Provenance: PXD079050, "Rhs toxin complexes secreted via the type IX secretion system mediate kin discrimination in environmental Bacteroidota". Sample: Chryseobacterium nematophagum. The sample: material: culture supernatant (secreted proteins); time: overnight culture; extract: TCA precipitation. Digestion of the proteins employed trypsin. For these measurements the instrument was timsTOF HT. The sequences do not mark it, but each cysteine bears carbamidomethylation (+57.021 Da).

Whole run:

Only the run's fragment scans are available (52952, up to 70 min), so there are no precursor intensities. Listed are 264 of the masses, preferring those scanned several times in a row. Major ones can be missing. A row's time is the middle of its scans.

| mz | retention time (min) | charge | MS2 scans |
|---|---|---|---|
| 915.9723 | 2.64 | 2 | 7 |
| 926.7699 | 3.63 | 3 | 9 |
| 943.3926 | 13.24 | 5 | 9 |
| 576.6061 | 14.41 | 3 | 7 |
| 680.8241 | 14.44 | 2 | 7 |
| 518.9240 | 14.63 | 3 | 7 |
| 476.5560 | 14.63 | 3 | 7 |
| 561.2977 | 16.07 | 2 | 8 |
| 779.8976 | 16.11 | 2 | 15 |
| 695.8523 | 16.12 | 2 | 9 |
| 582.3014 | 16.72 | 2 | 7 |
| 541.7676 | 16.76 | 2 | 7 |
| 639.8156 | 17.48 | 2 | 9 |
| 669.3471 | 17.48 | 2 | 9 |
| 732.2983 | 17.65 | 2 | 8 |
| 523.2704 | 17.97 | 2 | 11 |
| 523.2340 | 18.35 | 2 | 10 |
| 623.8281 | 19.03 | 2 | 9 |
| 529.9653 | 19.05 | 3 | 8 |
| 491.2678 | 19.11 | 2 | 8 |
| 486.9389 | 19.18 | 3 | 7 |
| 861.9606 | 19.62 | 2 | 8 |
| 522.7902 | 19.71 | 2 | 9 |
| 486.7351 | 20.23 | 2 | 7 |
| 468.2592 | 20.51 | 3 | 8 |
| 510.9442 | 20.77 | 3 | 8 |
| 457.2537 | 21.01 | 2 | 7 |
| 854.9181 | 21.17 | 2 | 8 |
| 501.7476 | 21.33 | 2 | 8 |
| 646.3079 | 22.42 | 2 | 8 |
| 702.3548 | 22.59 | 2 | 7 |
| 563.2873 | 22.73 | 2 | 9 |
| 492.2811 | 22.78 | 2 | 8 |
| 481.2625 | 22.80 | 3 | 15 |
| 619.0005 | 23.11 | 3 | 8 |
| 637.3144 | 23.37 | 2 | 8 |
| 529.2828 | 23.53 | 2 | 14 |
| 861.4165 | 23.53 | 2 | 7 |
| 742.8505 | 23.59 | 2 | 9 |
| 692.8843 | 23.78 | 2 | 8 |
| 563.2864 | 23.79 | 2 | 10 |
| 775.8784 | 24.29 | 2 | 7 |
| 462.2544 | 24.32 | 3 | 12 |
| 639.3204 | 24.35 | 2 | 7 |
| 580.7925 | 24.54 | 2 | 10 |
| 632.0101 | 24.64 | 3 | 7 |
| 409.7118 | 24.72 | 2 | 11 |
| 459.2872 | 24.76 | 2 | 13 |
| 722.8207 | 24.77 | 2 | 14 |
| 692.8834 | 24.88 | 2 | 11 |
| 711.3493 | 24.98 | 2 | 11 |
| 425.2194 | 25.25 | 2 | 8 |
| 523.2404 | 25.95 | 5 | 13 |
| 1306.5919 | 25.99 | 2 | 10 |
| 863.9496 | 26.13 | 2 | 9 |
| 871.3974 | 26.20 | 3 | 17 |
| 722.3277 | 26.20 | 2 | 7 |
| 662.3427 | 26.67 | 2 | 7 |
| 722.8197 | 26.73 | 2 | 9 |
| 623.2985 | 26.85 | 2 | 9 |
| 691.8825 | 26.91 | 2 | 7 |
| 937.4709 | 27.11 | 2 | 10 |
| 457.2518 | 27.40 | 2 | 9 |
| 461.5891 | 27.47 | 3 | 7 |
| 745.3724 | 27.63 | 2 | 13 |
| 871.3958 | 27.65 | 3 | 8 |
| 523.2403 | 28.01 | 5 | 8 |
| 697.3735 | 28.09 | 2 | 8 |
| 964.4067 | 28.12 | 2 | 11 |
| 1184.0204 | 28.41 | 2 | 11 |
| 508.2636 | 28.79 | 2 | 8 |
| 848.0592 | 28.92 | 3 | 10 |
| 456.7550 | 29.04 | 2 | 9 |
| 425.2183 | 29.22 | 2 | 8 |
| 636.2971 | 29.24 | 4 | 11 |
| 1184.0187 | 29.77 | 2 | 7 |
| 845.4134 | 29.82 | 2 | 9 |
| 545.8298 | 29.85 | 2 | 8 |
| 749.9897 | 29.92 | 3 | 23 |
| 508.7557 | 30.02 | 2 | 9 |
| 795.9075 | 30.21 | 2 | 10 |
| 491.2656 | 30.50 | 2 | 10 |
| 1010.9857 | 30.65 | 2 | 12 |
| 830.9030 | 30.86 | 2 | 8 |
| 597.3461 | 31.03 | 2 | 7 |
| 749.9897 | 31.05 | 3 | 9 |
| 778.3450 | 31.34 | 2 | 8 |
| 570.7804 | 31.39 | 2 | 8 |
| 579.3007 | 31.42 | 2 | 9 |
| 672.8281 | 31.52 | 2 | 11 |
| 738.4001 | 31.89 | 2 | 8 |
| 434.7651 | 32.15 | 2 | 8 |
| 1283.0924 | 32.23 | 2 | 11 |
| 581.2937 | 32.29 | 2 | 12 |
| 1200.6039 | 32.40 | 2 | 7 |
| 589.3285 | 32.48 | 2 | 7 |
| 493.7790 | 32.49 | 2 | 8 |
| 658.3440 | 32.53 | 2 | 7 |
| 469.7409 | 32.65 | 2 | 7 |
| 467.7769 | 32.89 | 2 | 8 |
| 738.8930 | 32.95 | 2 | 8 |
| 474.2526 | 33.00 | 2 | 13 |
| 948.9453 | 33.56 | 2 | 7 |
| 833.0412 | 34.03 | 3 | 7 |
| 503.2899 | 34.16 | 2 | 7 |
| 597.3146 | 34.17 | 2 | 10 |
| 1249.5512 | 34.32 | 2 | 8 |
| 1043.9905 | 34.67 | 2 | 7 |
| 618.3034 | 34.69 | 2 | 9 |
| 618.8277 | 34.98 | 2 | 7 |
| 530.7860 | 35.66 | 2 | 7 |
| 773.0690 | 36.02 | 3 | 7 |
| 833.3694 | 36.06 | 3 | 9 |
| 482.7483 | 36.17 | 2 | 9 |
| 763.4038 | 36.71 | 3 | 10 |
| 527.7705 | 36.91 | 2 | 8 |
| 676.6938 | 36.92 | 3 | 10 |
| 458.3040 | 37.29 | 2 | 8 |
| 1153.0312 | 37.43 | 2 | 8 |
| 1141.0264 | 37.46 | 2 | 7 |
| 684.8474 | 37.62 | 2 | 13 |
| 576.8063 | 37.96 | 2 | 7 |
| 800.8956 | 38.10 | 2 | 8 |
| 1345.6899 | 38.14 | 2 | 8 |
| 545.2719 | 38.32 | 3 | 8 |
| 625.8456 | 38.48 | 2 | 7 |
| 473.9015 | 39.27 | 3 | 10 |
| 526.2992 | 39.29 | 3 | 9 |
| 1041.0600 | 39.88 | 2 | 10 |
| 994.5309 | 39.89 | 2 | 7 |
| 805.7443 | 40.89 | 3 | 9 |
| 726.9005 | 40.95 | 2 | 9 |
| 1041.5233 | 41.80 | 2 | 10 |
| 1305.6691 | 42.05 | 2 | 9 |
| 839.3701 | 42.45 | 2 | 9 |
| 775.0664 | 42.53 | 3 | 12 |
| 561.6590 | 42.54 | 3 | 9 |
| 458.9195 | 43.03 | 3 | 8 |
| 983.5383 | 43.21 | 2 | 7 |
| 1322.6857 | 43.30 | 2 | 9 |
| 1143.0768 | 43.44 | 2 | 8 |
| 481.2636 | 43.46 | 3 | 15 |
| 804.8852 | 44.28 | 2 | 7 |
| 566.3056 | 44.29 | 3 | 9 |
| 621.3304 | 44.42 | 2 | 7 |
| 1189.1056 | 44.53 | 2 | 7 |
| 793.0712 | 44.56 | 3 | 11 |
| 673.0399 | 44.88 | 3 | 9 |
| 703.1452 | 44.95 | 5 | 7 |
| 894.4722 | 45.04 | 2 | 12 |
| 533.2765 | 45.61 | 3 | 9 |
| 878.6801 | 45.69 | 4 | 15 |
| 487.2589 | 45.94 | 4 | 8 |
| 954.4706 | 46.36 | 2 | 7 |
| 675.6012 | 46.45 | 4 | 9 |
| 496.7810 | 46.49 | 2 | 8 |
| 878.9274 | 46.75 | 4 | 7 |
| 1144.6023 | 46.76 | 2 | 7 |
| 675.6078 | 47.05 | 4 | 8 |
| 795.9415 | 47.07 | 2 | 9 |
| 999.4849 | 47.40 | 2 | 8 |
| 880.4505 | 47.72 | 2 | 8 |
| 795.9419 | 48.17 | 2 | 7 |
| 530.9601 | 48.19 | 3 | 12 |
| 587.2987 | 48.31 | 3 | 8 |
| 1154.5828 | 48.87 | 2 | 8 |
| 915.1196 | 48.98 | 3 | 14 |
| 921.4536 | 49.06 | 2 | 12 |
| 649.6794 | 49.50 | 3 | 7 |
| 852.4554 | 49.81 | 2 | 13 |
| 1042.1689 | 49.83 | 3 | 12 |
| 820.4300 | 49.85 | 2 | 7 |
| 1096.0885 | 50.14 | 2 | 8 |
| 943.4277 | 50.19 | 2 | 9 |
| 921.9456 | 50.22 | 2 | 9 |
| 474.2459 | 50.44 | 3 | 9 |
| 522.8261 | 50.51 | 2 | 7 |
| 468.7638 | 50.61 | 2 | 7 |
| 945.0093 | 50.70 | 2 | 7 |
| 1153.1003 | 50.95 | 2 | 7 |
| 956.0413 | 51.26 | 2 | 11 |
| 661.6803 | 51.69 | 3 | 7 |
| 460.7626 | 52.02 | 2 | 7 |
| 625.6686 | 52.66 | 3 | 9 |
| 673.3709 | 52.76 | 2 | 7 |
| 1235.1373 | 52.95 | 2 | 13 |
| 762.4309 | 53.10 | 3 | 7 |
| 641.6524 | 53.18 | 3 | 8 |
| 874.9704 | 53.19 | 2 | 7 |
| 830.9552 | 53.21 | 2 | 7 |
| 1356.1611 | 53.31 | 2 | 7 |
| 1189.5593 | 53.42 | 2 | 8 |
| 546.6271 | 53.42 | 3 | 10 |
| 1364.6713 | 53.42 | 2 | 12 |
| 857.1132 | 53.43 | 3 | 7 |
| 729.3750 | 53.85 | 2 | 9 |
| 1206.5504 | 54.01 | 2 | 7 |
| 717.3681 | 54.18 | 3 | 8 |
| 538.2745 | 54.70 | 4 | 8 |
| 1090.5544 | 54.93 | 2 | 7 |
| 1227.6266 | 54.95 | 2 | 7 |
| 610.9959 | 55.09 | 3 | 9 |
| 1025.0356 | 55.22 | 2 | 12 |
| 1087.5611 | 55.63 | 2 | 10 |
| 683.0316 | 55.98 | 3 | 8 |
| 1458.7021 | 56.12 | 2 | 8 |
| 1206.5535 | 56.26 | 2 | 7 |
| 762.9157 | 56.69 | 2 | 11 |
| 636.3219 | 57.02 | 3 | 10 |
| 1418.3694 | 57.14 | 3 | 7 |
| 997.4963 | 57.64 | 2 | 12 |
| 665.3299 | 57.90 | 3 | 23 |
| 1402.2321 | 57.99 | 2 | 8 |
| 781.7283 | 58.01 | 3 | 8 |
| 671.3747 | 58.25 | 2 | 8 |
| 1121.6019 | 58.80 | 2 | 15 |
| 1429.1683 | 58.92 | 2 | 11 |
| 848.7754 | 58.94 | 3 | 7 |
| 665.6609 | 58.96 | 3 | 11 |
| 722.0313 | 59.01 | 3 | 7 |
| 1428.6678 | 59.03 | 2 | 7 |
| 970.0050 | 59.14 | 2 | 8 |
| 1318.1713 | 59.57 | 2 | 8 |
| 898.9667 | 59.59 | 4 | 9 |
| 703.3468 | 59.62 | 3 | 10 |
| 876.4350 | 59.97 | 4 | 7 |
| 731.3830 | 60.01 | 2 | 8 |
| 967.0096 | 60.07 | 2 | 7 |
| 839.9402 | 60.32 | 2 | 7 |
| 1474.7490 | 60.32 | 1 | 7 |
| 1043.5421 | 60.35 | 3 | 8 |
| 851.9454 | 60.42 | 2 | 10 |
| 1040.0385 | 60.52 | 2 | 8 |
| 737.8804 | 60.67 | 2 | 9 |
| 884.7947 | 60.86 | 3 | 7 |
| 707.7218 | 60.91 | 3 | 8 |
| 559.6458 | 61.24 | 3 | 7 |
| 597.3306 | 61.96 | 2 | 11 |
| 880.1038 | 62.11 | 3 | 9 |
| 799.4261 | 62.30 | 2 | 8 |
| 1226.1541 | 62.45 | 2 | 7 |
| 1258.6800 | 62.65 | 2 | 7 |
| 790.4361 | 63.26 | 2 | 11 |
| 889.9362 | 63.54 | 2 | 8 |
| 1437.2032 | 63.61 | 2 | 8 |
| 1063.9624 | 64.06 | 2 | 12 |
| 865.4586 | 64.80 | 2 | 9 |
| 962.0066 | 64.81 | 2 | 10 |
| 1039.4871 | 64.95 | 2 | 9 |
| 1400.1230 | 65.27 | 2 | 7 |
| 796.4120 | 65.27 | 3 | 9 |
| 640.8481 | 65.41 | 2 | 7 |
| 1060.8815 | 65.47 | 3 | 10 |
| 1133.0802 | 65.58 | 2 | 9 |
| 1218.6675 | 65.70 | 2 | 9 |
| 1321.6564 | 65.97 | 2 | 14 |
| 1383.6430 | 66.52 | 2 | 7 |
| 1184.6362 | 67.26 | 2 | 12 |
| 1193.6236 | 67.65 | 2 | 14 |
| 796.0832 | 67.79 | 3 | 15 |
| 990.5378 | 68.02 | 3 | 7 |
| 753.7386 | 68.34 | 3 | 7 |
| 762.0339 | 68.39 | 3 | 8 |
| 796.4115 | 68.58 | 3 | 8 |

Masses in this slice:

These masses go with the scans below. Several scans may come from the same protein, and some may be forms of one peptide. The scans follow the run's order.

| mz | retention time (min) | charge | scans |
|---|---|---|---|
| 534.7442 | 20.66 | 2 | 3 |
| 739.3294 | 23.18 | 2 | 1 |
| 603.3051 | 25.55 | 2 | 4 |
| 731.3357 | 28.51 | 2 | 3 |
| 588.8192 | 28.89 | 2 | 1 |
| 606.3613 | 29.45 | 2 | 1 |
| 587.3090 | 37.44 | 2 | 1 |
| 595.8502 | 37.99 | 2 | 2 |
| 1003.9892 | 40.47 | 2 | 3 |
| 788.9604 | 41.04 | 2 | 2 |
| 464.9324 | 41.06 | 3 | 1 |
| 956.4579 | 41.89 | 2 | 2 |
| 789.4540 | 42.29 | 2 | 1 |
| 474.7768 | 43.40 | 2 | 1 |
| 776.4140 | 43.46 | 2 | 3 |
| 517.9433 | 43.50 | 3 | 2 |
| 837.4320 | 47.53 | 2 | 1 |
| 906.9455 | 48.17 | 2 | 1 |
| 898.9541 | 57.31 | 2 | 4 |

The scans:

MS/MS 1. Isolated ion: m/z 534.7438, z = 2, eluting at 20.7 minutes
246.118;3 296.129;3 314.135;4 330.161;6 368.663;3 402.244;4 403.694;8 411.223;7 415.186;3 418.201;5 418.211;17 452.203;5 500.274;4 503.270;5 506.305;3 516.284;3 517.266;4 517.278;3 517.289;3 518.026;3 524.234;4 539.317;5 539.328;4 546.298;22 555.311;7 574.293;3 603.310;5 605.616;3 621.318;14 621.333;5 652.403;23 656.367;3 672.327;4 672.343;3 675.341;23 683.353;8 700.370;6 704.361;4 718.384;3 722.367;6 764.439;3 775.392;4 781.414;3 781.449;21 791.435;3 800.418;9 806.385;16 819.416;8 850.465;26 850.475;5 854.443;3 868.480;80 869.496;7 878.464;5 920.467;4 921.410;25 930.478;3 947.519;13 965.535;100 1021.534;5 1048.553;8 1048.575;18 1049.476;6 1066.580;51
Interpreted peaks:
ion	m/z
y4	418.20
y5	546.30
y6	675.34
y7	806.39
y7^2+	403.69
y8	921.41
y8-18^2+	452.20
Plausible peptides:
  FDMEKGEGR	firm

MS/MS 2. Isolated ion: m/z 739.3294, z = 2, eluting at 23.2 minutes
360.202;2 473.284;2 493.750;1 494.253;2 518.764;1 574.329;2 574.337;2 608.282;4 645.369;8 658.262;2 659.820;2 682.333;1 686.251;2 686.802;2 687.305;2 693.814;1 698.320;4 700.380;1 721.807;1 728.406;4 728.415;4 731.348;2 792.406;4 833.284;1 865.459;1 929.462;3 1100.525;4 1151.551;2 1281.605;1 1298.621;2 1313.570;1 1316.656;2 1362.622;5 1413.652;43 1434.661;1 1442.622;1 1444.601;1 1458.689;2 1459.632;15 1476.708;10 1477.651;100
Interpreted peaks:
ion	m/z
y3	360.20
y4	473.28
y5	574.33
y6	645.37
y7	792.41
y8	929.46
y9^2+	493.75
y10	1100.53
y11^2+	608.28
y12	1362.62
b6	686.25
b7	833.28
y7-64	728.41
y8-64	865.46
y11-64	1151.55
y12-64	1298.62
a6	658.26
p	1477.65
Plausible peptides:
  DFDNGHM(ox)ATINAR	firm

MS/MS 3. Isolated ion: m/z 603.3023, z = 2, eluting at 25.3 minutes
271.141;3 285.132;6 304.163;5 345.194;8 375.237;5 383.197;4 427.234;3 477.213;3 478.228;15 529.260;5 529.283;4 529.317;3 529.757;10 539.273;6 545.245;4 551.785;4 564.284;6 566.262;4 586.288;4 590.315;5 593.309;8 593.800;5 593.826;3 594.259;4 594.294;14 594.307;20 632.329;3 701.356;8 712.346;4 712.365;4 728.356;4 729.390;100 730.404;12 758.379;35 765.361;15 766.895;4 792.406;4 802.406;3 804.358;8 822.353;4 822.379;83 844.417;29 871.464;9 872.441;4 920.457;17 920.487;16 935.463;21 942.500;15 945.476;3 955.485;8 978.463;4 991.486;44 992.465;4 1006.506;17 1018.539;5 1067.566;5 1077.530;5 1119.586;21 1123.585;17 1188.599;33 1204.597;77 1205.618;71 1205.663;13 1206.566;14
Interpreted peaks:
ion	m/z
y3	375.24
y5	593.31
y7	765.36
y8	822.38
y9	935.46
y10	1006.51
y11	1077.53
y11^2+	539.27
b3	271.14
y7-64	701.36
y8-64	758.38
y9-64	871.46
y10-64	942.50
p-18^2+	594.29
Plausible peptides:
  QAALGGDAM(ox)SIR	firm

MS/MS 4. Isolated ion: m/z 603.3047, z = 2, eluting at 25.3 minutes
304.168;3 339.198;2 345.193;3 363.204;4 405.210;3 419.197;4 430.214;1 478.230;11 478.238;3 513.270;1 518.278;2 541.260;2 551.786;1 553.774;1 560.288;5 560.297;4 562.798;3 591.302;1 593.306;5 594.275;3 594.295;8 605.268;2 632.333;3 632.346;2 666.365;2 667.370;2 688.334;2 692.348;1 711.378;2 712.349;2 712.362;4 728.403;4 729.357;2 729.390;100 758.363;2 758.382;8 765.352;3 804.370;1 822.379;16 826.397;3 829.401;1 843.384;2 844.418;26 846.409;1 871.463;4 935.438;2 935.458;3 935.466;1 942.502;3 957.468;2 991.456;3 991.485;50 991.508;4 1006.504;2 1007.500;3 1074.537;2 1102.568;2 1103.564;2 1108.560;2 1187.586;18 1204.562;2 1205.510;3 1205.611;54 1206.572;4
Same precursor as scan 3 and at about the same time. Shared peaks include scan 3's y5, y7, y8, y9 and y10.
Interpreted peaks:
ion	m/z
y5	593.31
y7	765.35
y8	822.38
y9	935.46
y10	1006.50
y8-64	758.38
y8-18	804.37
y9-64	871.46
y10-64	942.50
p-18^2+	594.30
y10 isotope	1007.50
Plausible peptides:
  QAALGGDAM(ox)SIR	good

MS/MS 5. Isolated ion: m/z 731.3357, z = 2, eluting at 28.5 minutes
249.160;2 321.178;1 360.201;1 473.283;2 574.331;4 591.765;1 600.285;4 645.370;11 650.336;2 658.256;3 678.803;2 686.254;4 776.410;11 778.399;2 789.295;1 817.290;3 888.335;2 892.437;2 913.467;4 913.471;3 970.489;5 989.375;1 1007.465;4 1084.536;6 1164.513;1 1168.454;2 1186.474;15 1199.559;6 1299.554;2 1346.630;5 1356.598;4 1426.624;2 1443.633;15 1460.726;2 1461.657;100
Compared with scan 2, the neutral mass is about 15.99 Da lighter. Shared peaks include scan 2's b6, y3, y4, y5 and y6. Shifted by that mass, divided by the ion's charge: that scan's b7 to 817.29, y7 to 776.41, y8 to 913.47, y10 to 1084.54, y11^2+ to 600.29.
Interpreted peaks:
ion	m/z
y3	360.20
y4	473.28
y5	574.33
y6	645.37
y7	776.41
y8	913.47
y9	970.49
y10	1084.54
y11	1199.56
y11^2+	600.29
y12	1346.63
b6	686.25
b7	817.29
b8	888.34
b9	989.38
y11-17^2+	591.77
a6	658.26
a7	789.30
p	1461.66
Plausible peptides:
  DFDNGHMATINAR	firm

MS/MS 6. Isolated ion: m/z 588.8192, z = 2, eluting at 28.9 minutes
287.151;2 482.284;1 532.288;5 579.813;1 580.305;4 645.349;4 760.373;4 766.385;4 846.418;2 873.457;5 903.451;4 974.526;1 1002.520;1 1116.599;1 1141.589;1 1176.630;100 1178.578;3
Interpreted peaks:
ion	m/z
y4	482.28
y5	645.35
y6	760.37
y7	873.46
b4	532.29
b6	766.39
b7	903.45
b8	1002.52
b2-17	287.15
a8	974.53
p-18^2+	579.81
p-17^2+	580.31
p	1176.63
Plausible peptides:
  FRIDYAHVR	firm

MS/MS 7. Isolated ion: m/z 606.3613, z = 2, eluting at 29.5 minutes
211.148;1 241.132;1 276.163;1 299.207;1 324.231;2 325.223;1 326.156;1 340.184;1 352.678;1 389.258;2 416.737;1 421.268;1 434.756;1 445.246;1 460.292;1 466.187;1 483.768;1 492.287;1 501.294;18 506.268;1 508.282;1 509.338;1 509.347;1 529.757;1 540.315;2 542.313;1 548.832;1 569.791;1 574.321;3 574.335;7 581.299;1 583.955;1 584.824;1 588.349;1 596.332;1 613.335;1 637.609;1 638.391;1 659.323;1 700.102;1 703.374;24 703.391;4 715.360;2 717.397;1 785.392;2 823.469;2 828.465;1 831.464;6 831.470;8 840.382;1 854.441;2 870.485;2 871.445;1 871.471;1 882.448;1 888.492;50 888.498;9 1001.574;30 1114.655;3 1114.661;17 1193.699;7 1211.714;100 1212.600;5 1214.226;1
Interpreted peaks:
ion	m/z
y2	276.16
y3	389.26
y4	460.29
y5	574.34
y6	703.37
y7	831.47
y8	888.49
y9	1001.57
y9^2+	501.29
y10	1114.66
b2	211.15
b3	324.23
b5	509.35
b6	638.39
b8	823.47
y8-18	870.49
y8-17	871.47
y9-18^2+	492.29
y10-18^2+	548.83
p	1211.71
internal-IGK	299.21
Plausible peptides:
  PLIGKENAITR	firm

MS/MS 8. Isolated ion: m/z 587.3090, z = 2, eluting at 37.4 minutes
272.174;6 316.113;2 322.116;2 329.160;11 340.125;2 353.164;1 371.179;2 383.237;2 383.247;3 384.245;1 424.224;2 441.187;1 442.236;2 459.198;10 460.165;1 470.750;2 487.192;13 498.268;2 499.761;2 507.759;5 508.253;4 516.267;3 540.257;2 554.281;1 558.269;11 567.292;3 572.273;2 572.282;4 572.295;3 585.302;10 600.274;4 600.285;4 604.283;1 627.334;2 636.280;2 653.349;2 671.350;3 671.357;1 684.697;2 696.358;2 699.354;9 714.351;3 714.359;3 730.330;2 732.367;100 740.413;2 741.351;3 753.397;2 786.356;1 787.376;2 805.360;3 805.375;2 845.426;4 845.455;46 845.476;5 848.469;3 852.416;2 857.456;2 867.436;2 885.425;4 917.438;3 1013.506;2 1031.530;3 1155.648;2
Interpreted peaks:
ion	m/z
y3	383.24
y4	498.27
y5	585.30
y6	732.37
y7	845.46
y8	1031.53
y8^2+	516.27
b3	329.16
y5-18	567.29
y6-18	714.36
y8-18	1013.51
y8-17^2+	507.76
internal-SDH-18	322.12
internal-SDH	340.13
internal-FSDH	487.19
Plausible peptides:
  AAWIFSDHVK	firm

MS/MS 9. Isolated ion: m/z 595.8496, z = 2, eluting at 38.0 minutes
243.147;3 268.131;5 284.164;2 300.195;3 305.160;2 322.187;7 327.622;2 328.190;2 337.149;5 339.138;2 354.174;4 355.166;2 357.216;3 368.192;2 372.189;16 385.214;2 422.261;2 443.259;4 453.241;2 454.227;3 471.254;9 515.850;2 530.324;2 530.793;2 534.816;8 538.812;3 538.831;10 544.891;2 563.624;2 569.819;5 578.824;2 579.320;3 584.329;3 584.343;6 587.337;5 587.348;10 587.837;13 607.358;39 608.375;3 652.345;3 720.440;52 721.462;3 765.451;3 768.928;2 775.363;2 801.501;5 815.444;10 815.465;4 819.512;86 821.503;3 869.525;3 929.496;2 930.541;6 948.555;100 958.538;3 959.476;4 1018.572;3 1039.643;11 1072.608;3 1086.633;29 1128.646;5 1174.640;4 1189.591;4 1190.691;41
Interpreted peaks:
ion	m/z
y2	322.19
y5	607.36
y6	720.44
y7	819.51
y8	948.56
y9^2+	538.83
b2	243.15
b3	372.19
b4	471.25
b5	584.34
b8	869.53
y2-17	305.16
y7-18	801.50
y8-18	930.54
b3-18	354.17
b3-17	355.17
b4-18	453.24
b4-17	454.23
b5-17^2+	284.16
p-17^2+	587.34
p	1190.69
internal-VLS	300.20
internal-KEV	357.22
Plausible peptides:
  NKEVLSVVFR	firm

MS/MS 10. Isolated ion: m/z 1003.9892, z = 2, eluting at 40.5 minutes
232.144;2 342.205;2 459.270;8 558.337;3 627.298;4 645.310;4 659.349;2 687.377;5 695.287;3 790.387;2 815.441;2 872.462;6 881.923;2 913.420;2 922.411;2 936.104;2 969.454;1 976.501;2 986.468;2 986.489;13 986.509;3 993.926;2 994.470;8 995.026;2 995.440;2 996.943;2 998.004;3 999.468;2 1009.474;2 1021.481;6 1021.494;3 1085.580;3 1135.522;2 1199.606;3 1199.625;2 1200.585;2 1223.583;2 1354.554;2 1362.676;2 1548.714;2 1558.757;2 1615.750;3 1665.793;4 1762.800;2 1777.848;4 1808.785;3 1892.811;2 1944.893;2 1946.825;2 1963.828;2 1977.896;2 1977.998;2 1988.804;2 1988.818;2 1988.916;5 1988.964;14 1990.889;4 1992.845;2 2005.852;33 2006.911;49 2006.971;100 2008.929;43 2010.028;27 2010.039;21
Interpreted peaks:
ion	m/z
y2	232.14
y4	459.27
y5	558.34
y6	687.38
y7	815.44
y8	872.46
y9	986.51
y10	1085.58
y11	1199.61
y12	1362.68
y15	1665.79
b3	342.21
b6	645.31
b8	922.41
b9	1021.48
b10	1135.52
b14	1548.71
b6-18	627.30
p	2006.97
Plausible peptides:
  LDISSEYNVNGQEVNIGR	good

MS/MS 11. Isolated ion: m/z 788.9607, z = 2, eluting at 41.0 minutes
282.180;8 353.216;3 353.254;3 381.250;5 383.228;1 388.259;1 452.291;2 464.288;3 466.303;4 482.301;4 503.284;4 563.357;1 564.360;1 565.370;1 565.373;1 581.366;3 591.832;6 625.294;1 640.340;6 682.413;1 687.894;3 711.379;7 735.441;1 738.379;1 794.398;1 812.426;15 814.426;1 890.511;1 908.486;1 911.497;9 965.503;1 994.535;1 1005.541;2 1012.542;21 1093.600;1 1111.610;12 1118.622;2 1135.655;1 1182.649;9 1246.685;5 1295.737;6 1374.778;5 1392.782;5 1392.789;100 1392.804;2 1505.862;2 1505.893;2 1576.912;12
Interpreted peaks:
ion	m/z
y3	388.26
y4	503.28
y5	640.34
y6	711.38
y7	812.43
y8	911.50
y9	1012.54
y10	1111.61
y11	1182.65
y11^2+	591.83
y12	1295.74
y13	1392.78
y14	1505.86
b3	282.18
b5	466.30
b6	565.37
y9-18	994.54
y10-18	1093.60
y13-18	1374.78
y13-18^2+	687.89
p	1576.91
internal-PLAV	381.25
internal-PLAVT	482.30
internal-PLAVTV	581.37
Plausible peptides:
  AIPLAVTVTAHDLQK	firm

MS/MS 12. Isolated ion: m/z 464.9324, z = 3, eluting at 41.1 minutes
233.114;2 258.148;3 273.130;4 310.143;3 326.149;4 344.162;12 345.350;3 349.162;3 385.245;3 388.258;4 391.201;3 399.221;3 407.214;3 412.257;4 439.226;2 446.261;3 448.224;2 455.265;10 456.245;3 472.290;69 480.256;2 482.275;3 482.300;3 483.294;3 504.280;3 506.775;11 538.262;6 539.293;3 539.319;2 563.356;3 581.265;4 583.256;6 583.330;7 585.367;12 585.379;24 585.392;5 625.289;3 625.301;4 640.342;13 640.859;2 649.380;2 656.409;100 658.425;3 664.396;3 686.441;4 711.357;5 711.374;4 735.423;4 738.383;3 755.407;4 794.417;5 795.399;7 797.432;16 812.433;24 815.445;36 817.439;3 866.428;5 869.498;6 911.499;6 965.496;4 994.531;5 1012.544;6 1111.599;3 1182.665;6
Relative to scan 11, this peptide measures about 184.13 Da lighter. Recurring here: scan 11's y3, y5, y6, y7, y8, y9, y10 and y11.
Interpreted peaks:
ion	m/z
y3	388.26
y5	640.34
y6	711.37
y7	812.43
y8	911.50
y8^2+	456.25
y9	1012.54
y9^2+	506.78
y10	1111.60
y11	1182.67
b5	482.30
y2-17	258.15
y7-18	794.42
y7-17	795.40
y9-18	994.53
b6-18	563.36
b7-18	664.40
internal-LAVT	385.25
Plausible peptides:
  PLAVTVTAHDLQK	firm

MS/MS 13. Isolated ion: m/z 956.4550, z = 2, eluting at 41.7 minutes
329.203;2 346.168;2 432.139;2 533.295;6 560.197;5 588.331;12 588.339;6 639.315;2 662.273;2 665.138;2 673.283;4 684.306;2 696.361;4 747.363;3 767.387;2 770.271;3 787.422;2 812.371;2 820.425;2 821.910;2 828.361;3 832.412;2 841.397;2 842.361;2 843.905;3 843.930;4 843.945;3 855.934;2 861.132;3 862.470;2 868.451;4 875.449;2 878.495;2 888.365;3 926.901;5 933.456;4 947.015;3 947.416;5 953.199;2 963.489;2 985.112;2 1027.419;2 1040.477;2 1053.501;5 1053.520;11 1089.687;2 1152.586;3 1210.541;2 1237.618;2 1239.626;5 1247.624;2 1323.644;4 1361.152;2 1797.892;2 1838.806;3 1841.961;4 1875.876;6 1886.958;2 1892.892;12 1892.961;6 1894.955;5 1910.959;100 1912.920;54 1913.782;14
Interpreted peaks:
ion	m/z
y5	533.30
y6	696.36
y7	767.39
y8	868.45
y10	1053.52
y11	1152.59
y12	1239.63
b4	432.14
b5	560.20
b6	673.28
b8-17	842.36
Plausible peptides:
  DSDNQLSVNATAYLADSK	good

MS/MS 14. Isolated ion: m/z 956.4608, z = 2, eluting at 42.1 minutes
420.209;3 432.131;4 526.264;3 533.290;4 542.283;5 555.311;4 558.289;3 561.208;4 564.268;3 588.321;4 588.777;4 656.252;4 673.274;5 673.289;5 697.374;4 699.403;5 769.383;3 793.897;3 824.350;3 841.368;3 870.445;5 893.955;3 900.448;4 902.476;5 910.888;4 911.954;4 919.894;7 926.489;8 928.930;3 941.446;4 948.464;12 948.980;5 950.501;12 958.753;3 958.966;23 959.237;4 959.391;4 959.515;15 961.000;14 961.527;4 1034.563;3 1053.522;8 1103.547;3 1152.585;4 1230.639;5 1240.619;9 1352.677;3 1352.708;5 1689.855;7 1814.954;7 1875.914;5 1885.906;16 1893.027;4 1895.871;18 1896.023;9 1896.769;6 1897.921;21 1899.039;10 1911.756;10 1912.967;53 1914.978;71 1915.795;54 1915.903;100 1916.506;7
The same precursor as scan 13 and at about the same time. Shared peaks include scan 13's b4, b6, y5, y10 and y11.
Interpreted peaks:
ion	m/z
y4	420.21
y5	533.29
y10	1053.52
y11	1152.59
y13	1352.71
b4	432.13
b6	673.27
b6-17	656.25
b8-18	841.37
Plausible peptides:
  DSDNQLSVNATAYLADSK	good

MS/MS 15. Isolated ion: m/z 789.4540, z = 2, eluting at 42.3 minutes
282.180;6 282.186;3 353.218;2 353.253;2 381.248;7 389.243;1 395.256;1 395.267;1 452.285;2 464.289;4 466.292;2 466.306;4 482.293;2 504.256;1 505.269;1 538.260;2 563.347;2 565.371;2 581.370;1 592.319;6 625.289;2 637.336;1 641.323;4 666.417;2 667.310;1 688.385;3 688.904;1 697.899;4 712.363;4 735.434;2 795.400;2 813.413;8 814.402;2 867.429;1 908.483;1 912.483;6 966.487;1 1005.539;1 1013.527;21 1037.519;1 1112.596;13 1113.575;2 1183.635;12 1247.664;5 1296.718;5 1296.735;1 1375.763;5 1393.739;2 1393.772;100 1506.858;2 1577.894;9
Against scan 11, this peptide measures about 0.99 Da heavier. Shared peaks include scan 11's b3, b5 and b6. Moved by the same mass: scan 11's y3 to 389.24, y5 to 641.32, y6 to 712.36, y7 to 813.41, y8 to 912.48.
Interpreted peaks:
ion	m/z
y3	389.24
y5	641.32
y6	712.36
y7	813.41
y8	912.48
y9	1013.53
y10	1112.60
y11	1183.64
y11^2+	592.32
y12	1296.72
y13	1393.77
y14	1506.86
b3	282.18
b4	395.27
b5	466.31
b6	565.37
b7	666.42
y7-18	795.40
y13-18	1375.76
y13-18^2+	688.39
p	1577.89
internal-PLAV	381.25
internal-PLAVTV	581.37
Plausible peptides:
  AIPLAVTVTAHDLQ(deam)K	good

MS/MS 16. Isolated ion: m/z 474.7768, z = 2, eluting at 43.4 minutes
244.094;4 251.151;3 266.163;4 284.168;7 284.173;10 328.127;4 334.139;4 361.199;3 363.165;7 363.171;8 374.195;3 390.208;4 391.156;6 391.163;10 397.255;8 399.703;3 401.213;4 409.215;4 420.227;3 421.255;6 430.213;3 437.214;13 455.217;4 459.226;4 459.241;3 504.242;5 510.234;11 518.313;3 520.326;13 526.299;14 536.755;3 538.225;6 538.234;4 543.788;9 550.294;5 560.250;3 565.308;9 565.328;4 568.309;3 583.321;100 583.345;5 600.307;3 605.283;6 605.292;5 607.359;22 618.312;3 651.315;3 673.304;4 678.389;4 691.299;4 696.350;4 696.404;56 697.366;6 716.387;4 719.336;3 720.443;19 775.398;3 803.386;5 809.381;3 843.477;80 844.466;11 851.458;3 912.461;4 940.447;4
Interpreted peaks:
ion	m/z
y3	421.26
y4	520.33
y5	607.36
y6	720.44
Plausible peptides:
  EVLSVVFR	good
Likely interfering peptide: SVFGGEFLGEIHK (3+), giving y2 284.17, y3 397.26, y4 526.30, y5 583.32, y6 696.40, y7 843.48

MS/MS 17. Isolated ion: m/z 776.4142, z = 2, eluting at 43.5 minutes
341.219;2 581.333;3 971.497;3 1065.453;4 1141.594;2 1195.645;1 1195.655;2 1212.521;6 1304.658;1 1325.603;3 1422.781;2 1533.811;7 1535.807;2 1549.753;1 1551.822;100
Interpreted peaks:
ion	m/z
y5	581.33
y10	1195.65
y12	1422.78
b8	971.50
b10	1141.59
b11	1304.66
p	1551.82
Plausible peptides:
  ENLPFRVDLGYTK	good

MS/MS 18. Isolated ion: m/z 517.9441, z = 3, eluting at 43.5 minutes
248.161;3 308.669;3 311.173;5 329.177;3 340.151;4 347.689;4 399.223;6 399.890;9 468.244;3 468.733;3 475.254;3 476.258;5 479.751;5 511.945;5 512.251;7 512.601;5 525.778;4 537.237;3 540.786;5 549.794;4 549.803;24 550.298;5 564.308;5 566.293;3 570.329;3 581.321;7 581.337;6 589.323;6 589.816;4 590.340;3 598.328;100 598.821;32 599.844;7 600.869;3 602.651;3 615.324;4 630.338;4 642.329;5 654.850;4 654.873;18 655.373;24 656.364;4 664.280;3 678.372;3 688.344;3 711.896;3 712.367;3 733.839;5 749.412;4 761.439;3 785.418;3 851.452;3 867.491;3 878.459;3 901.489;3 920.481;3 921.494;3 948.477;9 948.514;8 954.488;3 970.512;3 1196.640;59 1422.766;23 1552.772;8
Interpreted peaks:
ion	m/z
y2	248.16
y4	468.24
y5	581.34
y8^2+	476.26
y9^2+	549.80
y10^2+	598.33
y10^3+	399.22
y11^2+	654.87
y12	1422.77
y12^2+	711.90
y5-17	564.31
y9-18^2+	540.79
y10-18^2+	589.32
y10-17^2+	589.82
b3-17	340.15
a3	329.18
p-18^3+	511.95
internal-PFRVD	615.32
y11^2+ isotope	655.37
Plausible peptides:
  ENLPFRVDLGYTK	firm

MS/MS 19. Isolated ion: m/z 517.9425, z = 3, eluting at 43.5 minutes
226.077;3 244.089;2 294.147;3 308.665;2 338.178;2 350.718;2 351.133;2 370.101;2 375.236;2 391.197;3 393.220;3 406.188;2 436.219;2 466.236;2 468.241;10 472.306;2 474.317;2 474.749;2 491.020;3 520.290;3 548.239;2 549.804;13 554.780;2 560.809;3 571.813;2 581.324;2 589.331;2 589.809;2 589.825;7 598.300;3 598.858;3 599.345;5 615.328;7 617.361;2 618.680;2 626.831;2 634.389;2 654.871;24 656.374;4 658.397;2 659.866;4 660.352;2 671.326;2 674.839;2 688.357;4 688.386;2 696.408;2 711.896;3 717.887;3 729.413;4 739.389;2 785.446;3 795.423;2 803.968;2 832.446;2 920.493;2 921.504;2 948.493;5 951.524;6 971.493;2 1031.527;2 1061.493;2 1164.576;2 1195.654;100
The same precursor as scan 18 and at about the same time. Recurring here: scan 18's y4, y5, y9^2+, y11^2+ and y12^2+.
Interpreted peaks:
ion	m/z
y4	468.24
y5	581.32
y7	795.42
y8	951.52
y9^2+	549.80
y10	1195.65
y11^2+	654.87
y12^2+	711.90
b2	244.09
b8	971.49
y3-18	393.22
y10-18^2+	589.33
y10-17^2+	589.81
b4-18	436.22
b6-18	739.39
internal-PFRVD	615.33
Plausible peptides:
  ENLPFRVDLGYTK	firm

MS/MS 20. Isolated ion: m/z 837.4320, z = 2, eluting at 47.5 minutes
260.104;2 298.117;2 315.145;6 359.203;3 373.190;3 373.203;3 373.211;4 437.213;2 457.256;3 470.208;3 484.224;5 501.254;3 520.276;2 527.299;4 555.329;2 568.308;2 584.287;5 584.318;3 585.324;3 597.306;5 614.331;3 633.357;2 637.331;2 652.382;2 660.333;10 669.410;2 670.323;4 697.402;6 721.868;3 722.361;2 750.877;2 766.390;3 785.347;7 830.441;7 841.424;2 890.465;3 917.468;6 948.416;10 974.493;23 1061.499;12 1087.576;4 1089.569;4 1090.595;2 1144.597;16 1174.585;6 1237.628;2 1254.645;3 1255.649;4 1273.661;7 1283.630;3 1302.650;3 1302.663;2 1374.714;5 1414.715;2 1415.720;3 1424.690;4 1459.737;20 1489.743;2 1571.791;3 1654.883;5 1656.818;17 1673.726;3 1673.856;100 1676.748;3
Interpreted peaks:
ion	m/z
y3	373.21
y4	520.28
y5	633.36
y8	890.47
y10	1090.60
y12	1374.71
y13	1489.74
b4	437.21
b5	584.29
b8	841.42
b7-18	766.39
b12-18	1283.63
p	1673.86
Plausible peptides:
  IADHFSIGAELFPEK	good
Likely interfering peptide: LVWQGIGSGISVDSPR (2+), giving y3 359.20, b4 527.30, b5 584.32, y6 660.33, b6 697.40, y8 830.44, y9 917.47, y10 974.49, y11 1087.58, y12 1144.60

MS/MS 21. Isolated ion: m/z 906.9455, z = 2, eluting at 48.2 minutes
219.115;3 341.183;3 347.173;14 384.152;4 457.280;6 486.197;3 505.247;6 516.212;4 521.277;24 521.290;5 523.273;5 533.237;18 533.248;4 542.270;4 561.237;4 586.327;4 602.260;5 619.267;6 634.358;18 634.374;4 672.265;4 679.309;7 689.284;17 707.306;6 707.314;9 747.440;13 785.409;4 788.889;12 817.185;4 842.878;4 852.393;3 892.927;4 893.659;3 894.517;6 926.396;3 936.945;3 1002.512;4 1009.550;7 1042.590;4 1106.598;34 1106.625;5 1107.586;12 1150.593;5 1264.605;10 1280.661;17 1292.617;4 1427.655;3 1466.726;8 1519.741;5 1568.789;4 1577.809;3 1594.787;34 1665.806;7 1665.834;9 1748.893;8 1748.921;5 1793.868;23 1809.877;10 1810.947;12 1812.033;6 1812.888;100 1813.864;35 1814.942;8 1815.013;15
Interpreted peaks:
ion	m/z
y4	521.28
y5	634.36
y6	747.44
y7	894.52
y8	1009.55
y9	1106.60
y11	1280.66
y13	1466.73
y14	1594.79
y15	1665.81
b2	219.12
b3	347.17
b5	533.24
b7	707.31
b12	1292.62
b14	1519.74
y4-64	457.28
y14-18^2+	788.89
b5-17	516.21
b6-18	602.26
b7-18	689.28
a7	679.31
p	1812.89
internal-PDFLI	586.33
Plausible peptides:
  FAQGESSPDFLINIM(ox)K	firm

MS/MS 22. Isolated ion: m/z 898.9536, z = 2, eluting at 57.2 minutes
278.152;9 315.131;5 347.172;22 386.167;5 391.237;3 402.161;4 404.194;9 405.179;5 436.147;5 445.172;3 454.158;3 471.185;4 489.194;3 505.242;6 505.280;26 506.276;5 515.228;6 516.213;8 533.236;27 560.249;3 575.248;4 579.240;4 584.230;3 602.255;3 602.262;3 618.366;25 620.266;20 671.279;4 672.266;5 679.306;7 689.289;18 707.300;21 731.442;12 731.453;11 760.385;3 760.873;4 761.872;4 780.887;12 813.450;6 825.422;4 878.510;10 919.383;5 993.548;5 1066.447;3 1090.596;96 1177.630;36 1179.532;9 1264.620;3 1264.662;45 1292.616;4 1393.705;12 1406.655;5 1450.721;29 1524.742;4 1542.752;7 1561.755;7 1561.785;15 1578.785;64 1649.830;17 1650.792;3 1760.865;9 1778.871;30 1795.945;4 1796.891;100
Compared with scan 21, the neutral mass is about 15.98 Da lighter. The peaks in common include that scan's b3, b5, b7 and b12. Shifted by that mass: that scan's y5 to 618.37, y6 to 731.45, y8 to 993.55, y9 to 1090.60, y11 to 1264.66.
Interpreted peaks:
ion	m/z
y2	278.15
y3	391.24
y4	505.28
y5	618.37
y6	731.45
y7	878.51
y8	993.55
y9	1090.60
y10	1177.63
y11	1264.66
y12	1393.71
y13	1450.72
y14	1578.79
y15	1649.83
y15^2+	825.42
b3	347.17
b4	404.19
b5	533.24
b6	620.27
b7	707.30
b9	919.38
b10	1066.45
b11	1179.53
b12	1292.62
b13	1406.66
b15	1650.79
y14-17	1561.76
y14-18^2+	780.89
b5-18	515.23
b5-17	516.21
b6-18	602.26
b7-18	689.29
a5	505.24
a7	679.31
a12	1264.62
p	1796.89
internal-QGE	315.13
internal-AQGE	386.17
internal-QGES	402.16
Plausible peptides:
  FAQGESSPDFLINIMK	firm

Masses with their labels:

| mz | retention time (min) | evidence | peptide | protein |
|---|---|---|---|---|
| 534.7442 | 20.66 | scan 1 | FDMEKGEGR | DUF255 domain-containing protein (A0A3M7L9K7) |
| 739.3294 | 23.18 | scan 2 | DFDNGHM(ox)ATINAR | Penicillin-binding protein (A0A3M7LD58) |
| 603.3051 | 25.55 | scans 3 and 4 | QAALGGDAM(ox)SIR | Penicillin-binding protein (A0A3M7LD58) |
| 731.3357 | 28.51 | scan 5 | DFDNGHMATINAR | Penicillin-binding protein (A0A3M7LD58) |
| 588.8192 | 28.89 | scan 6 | FRIDYAHVR | Penicillin-binding protein (A0A3M7LD58) |
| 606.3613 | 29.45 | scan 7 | PLIGKENAITR | DUF255 domain-containing protein (A0A3M7L9K7) |
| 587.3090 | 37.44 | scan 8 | AAWIFSDHVK | DUF255 domain-containing protein (A0A3M7L9K7) |
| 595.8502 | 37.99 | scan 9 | NKEVLSVVFR | Penicillin-binding protein (A0A3M7LD58) |
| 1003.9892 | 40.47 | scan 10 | LDISSEYNVNGQEVNIGR | Penicillin-binding protein (A0A3M7LD58) |
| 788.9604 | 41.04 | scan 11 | AIPLAVTVTAHDLQK | Penicillin-binding protein (A0A3M7LD58) |
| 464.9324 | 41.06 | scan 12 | PLAVTVTAHDLQK | Penicillin-binding protein (A0A3M7LD58) |
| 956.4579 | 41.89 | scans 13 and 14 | DSDNQLSVNATAYLADSK | Penicillin-binding protein (A0A3M7LD58) |
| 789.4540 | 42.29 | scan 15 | AIPLAVTVTAHDLQ(deam)K | Penicillin-binding protein (A0A3M7LD58) |
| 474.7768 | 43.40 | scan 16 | EVLSVVFR | Penicillin-binding protein (A0A3M7LD58) |
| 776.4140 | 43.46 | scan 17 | ENLPFRVDLGYTK | Penicillin-binding protein (A0A3M7LD58) |
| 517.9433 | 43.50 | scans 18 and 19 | ENLPFRVDLGYTK | Penicillin-binding protein (A0A3M7LD58) |
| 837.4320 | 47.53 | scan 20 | IADHFSIGAELFPEK | Penicillin-binding protein (A0A3M7LD58) |
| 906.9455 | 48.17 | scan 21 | FAQGESSPDFLINIM(ox)K | DUF255 domain-containing protein (A0A3M7L9K7) |
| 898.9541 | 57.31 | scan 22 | FAQGESSPDFLINIMK | DUF255 domain-containing protein (A0A3M7L9K7) |

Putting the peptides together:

- Scans 1, 7, 8, 21 and 22: 4 peptides of DUF255 domain-containing protein (D1632_07470, A0A3M7L9K7). These scans cover residues 81-89, 146-161, 262-272 and 312-321 of its 391 residues.
- Scans 2, 3, 4, 5, 6, 9, 10, 11, 12, 13, 14, 15, 16, 17, 18, 19 and 20: 11 peptides of Penicillin-binding protein (D1632_10505, A0A3M7LD58). These scans cover residues 36-47, 64-81, 90-102, 175-184, 198-210, 214-246, 248-262 and 300-308 of its 330 residues.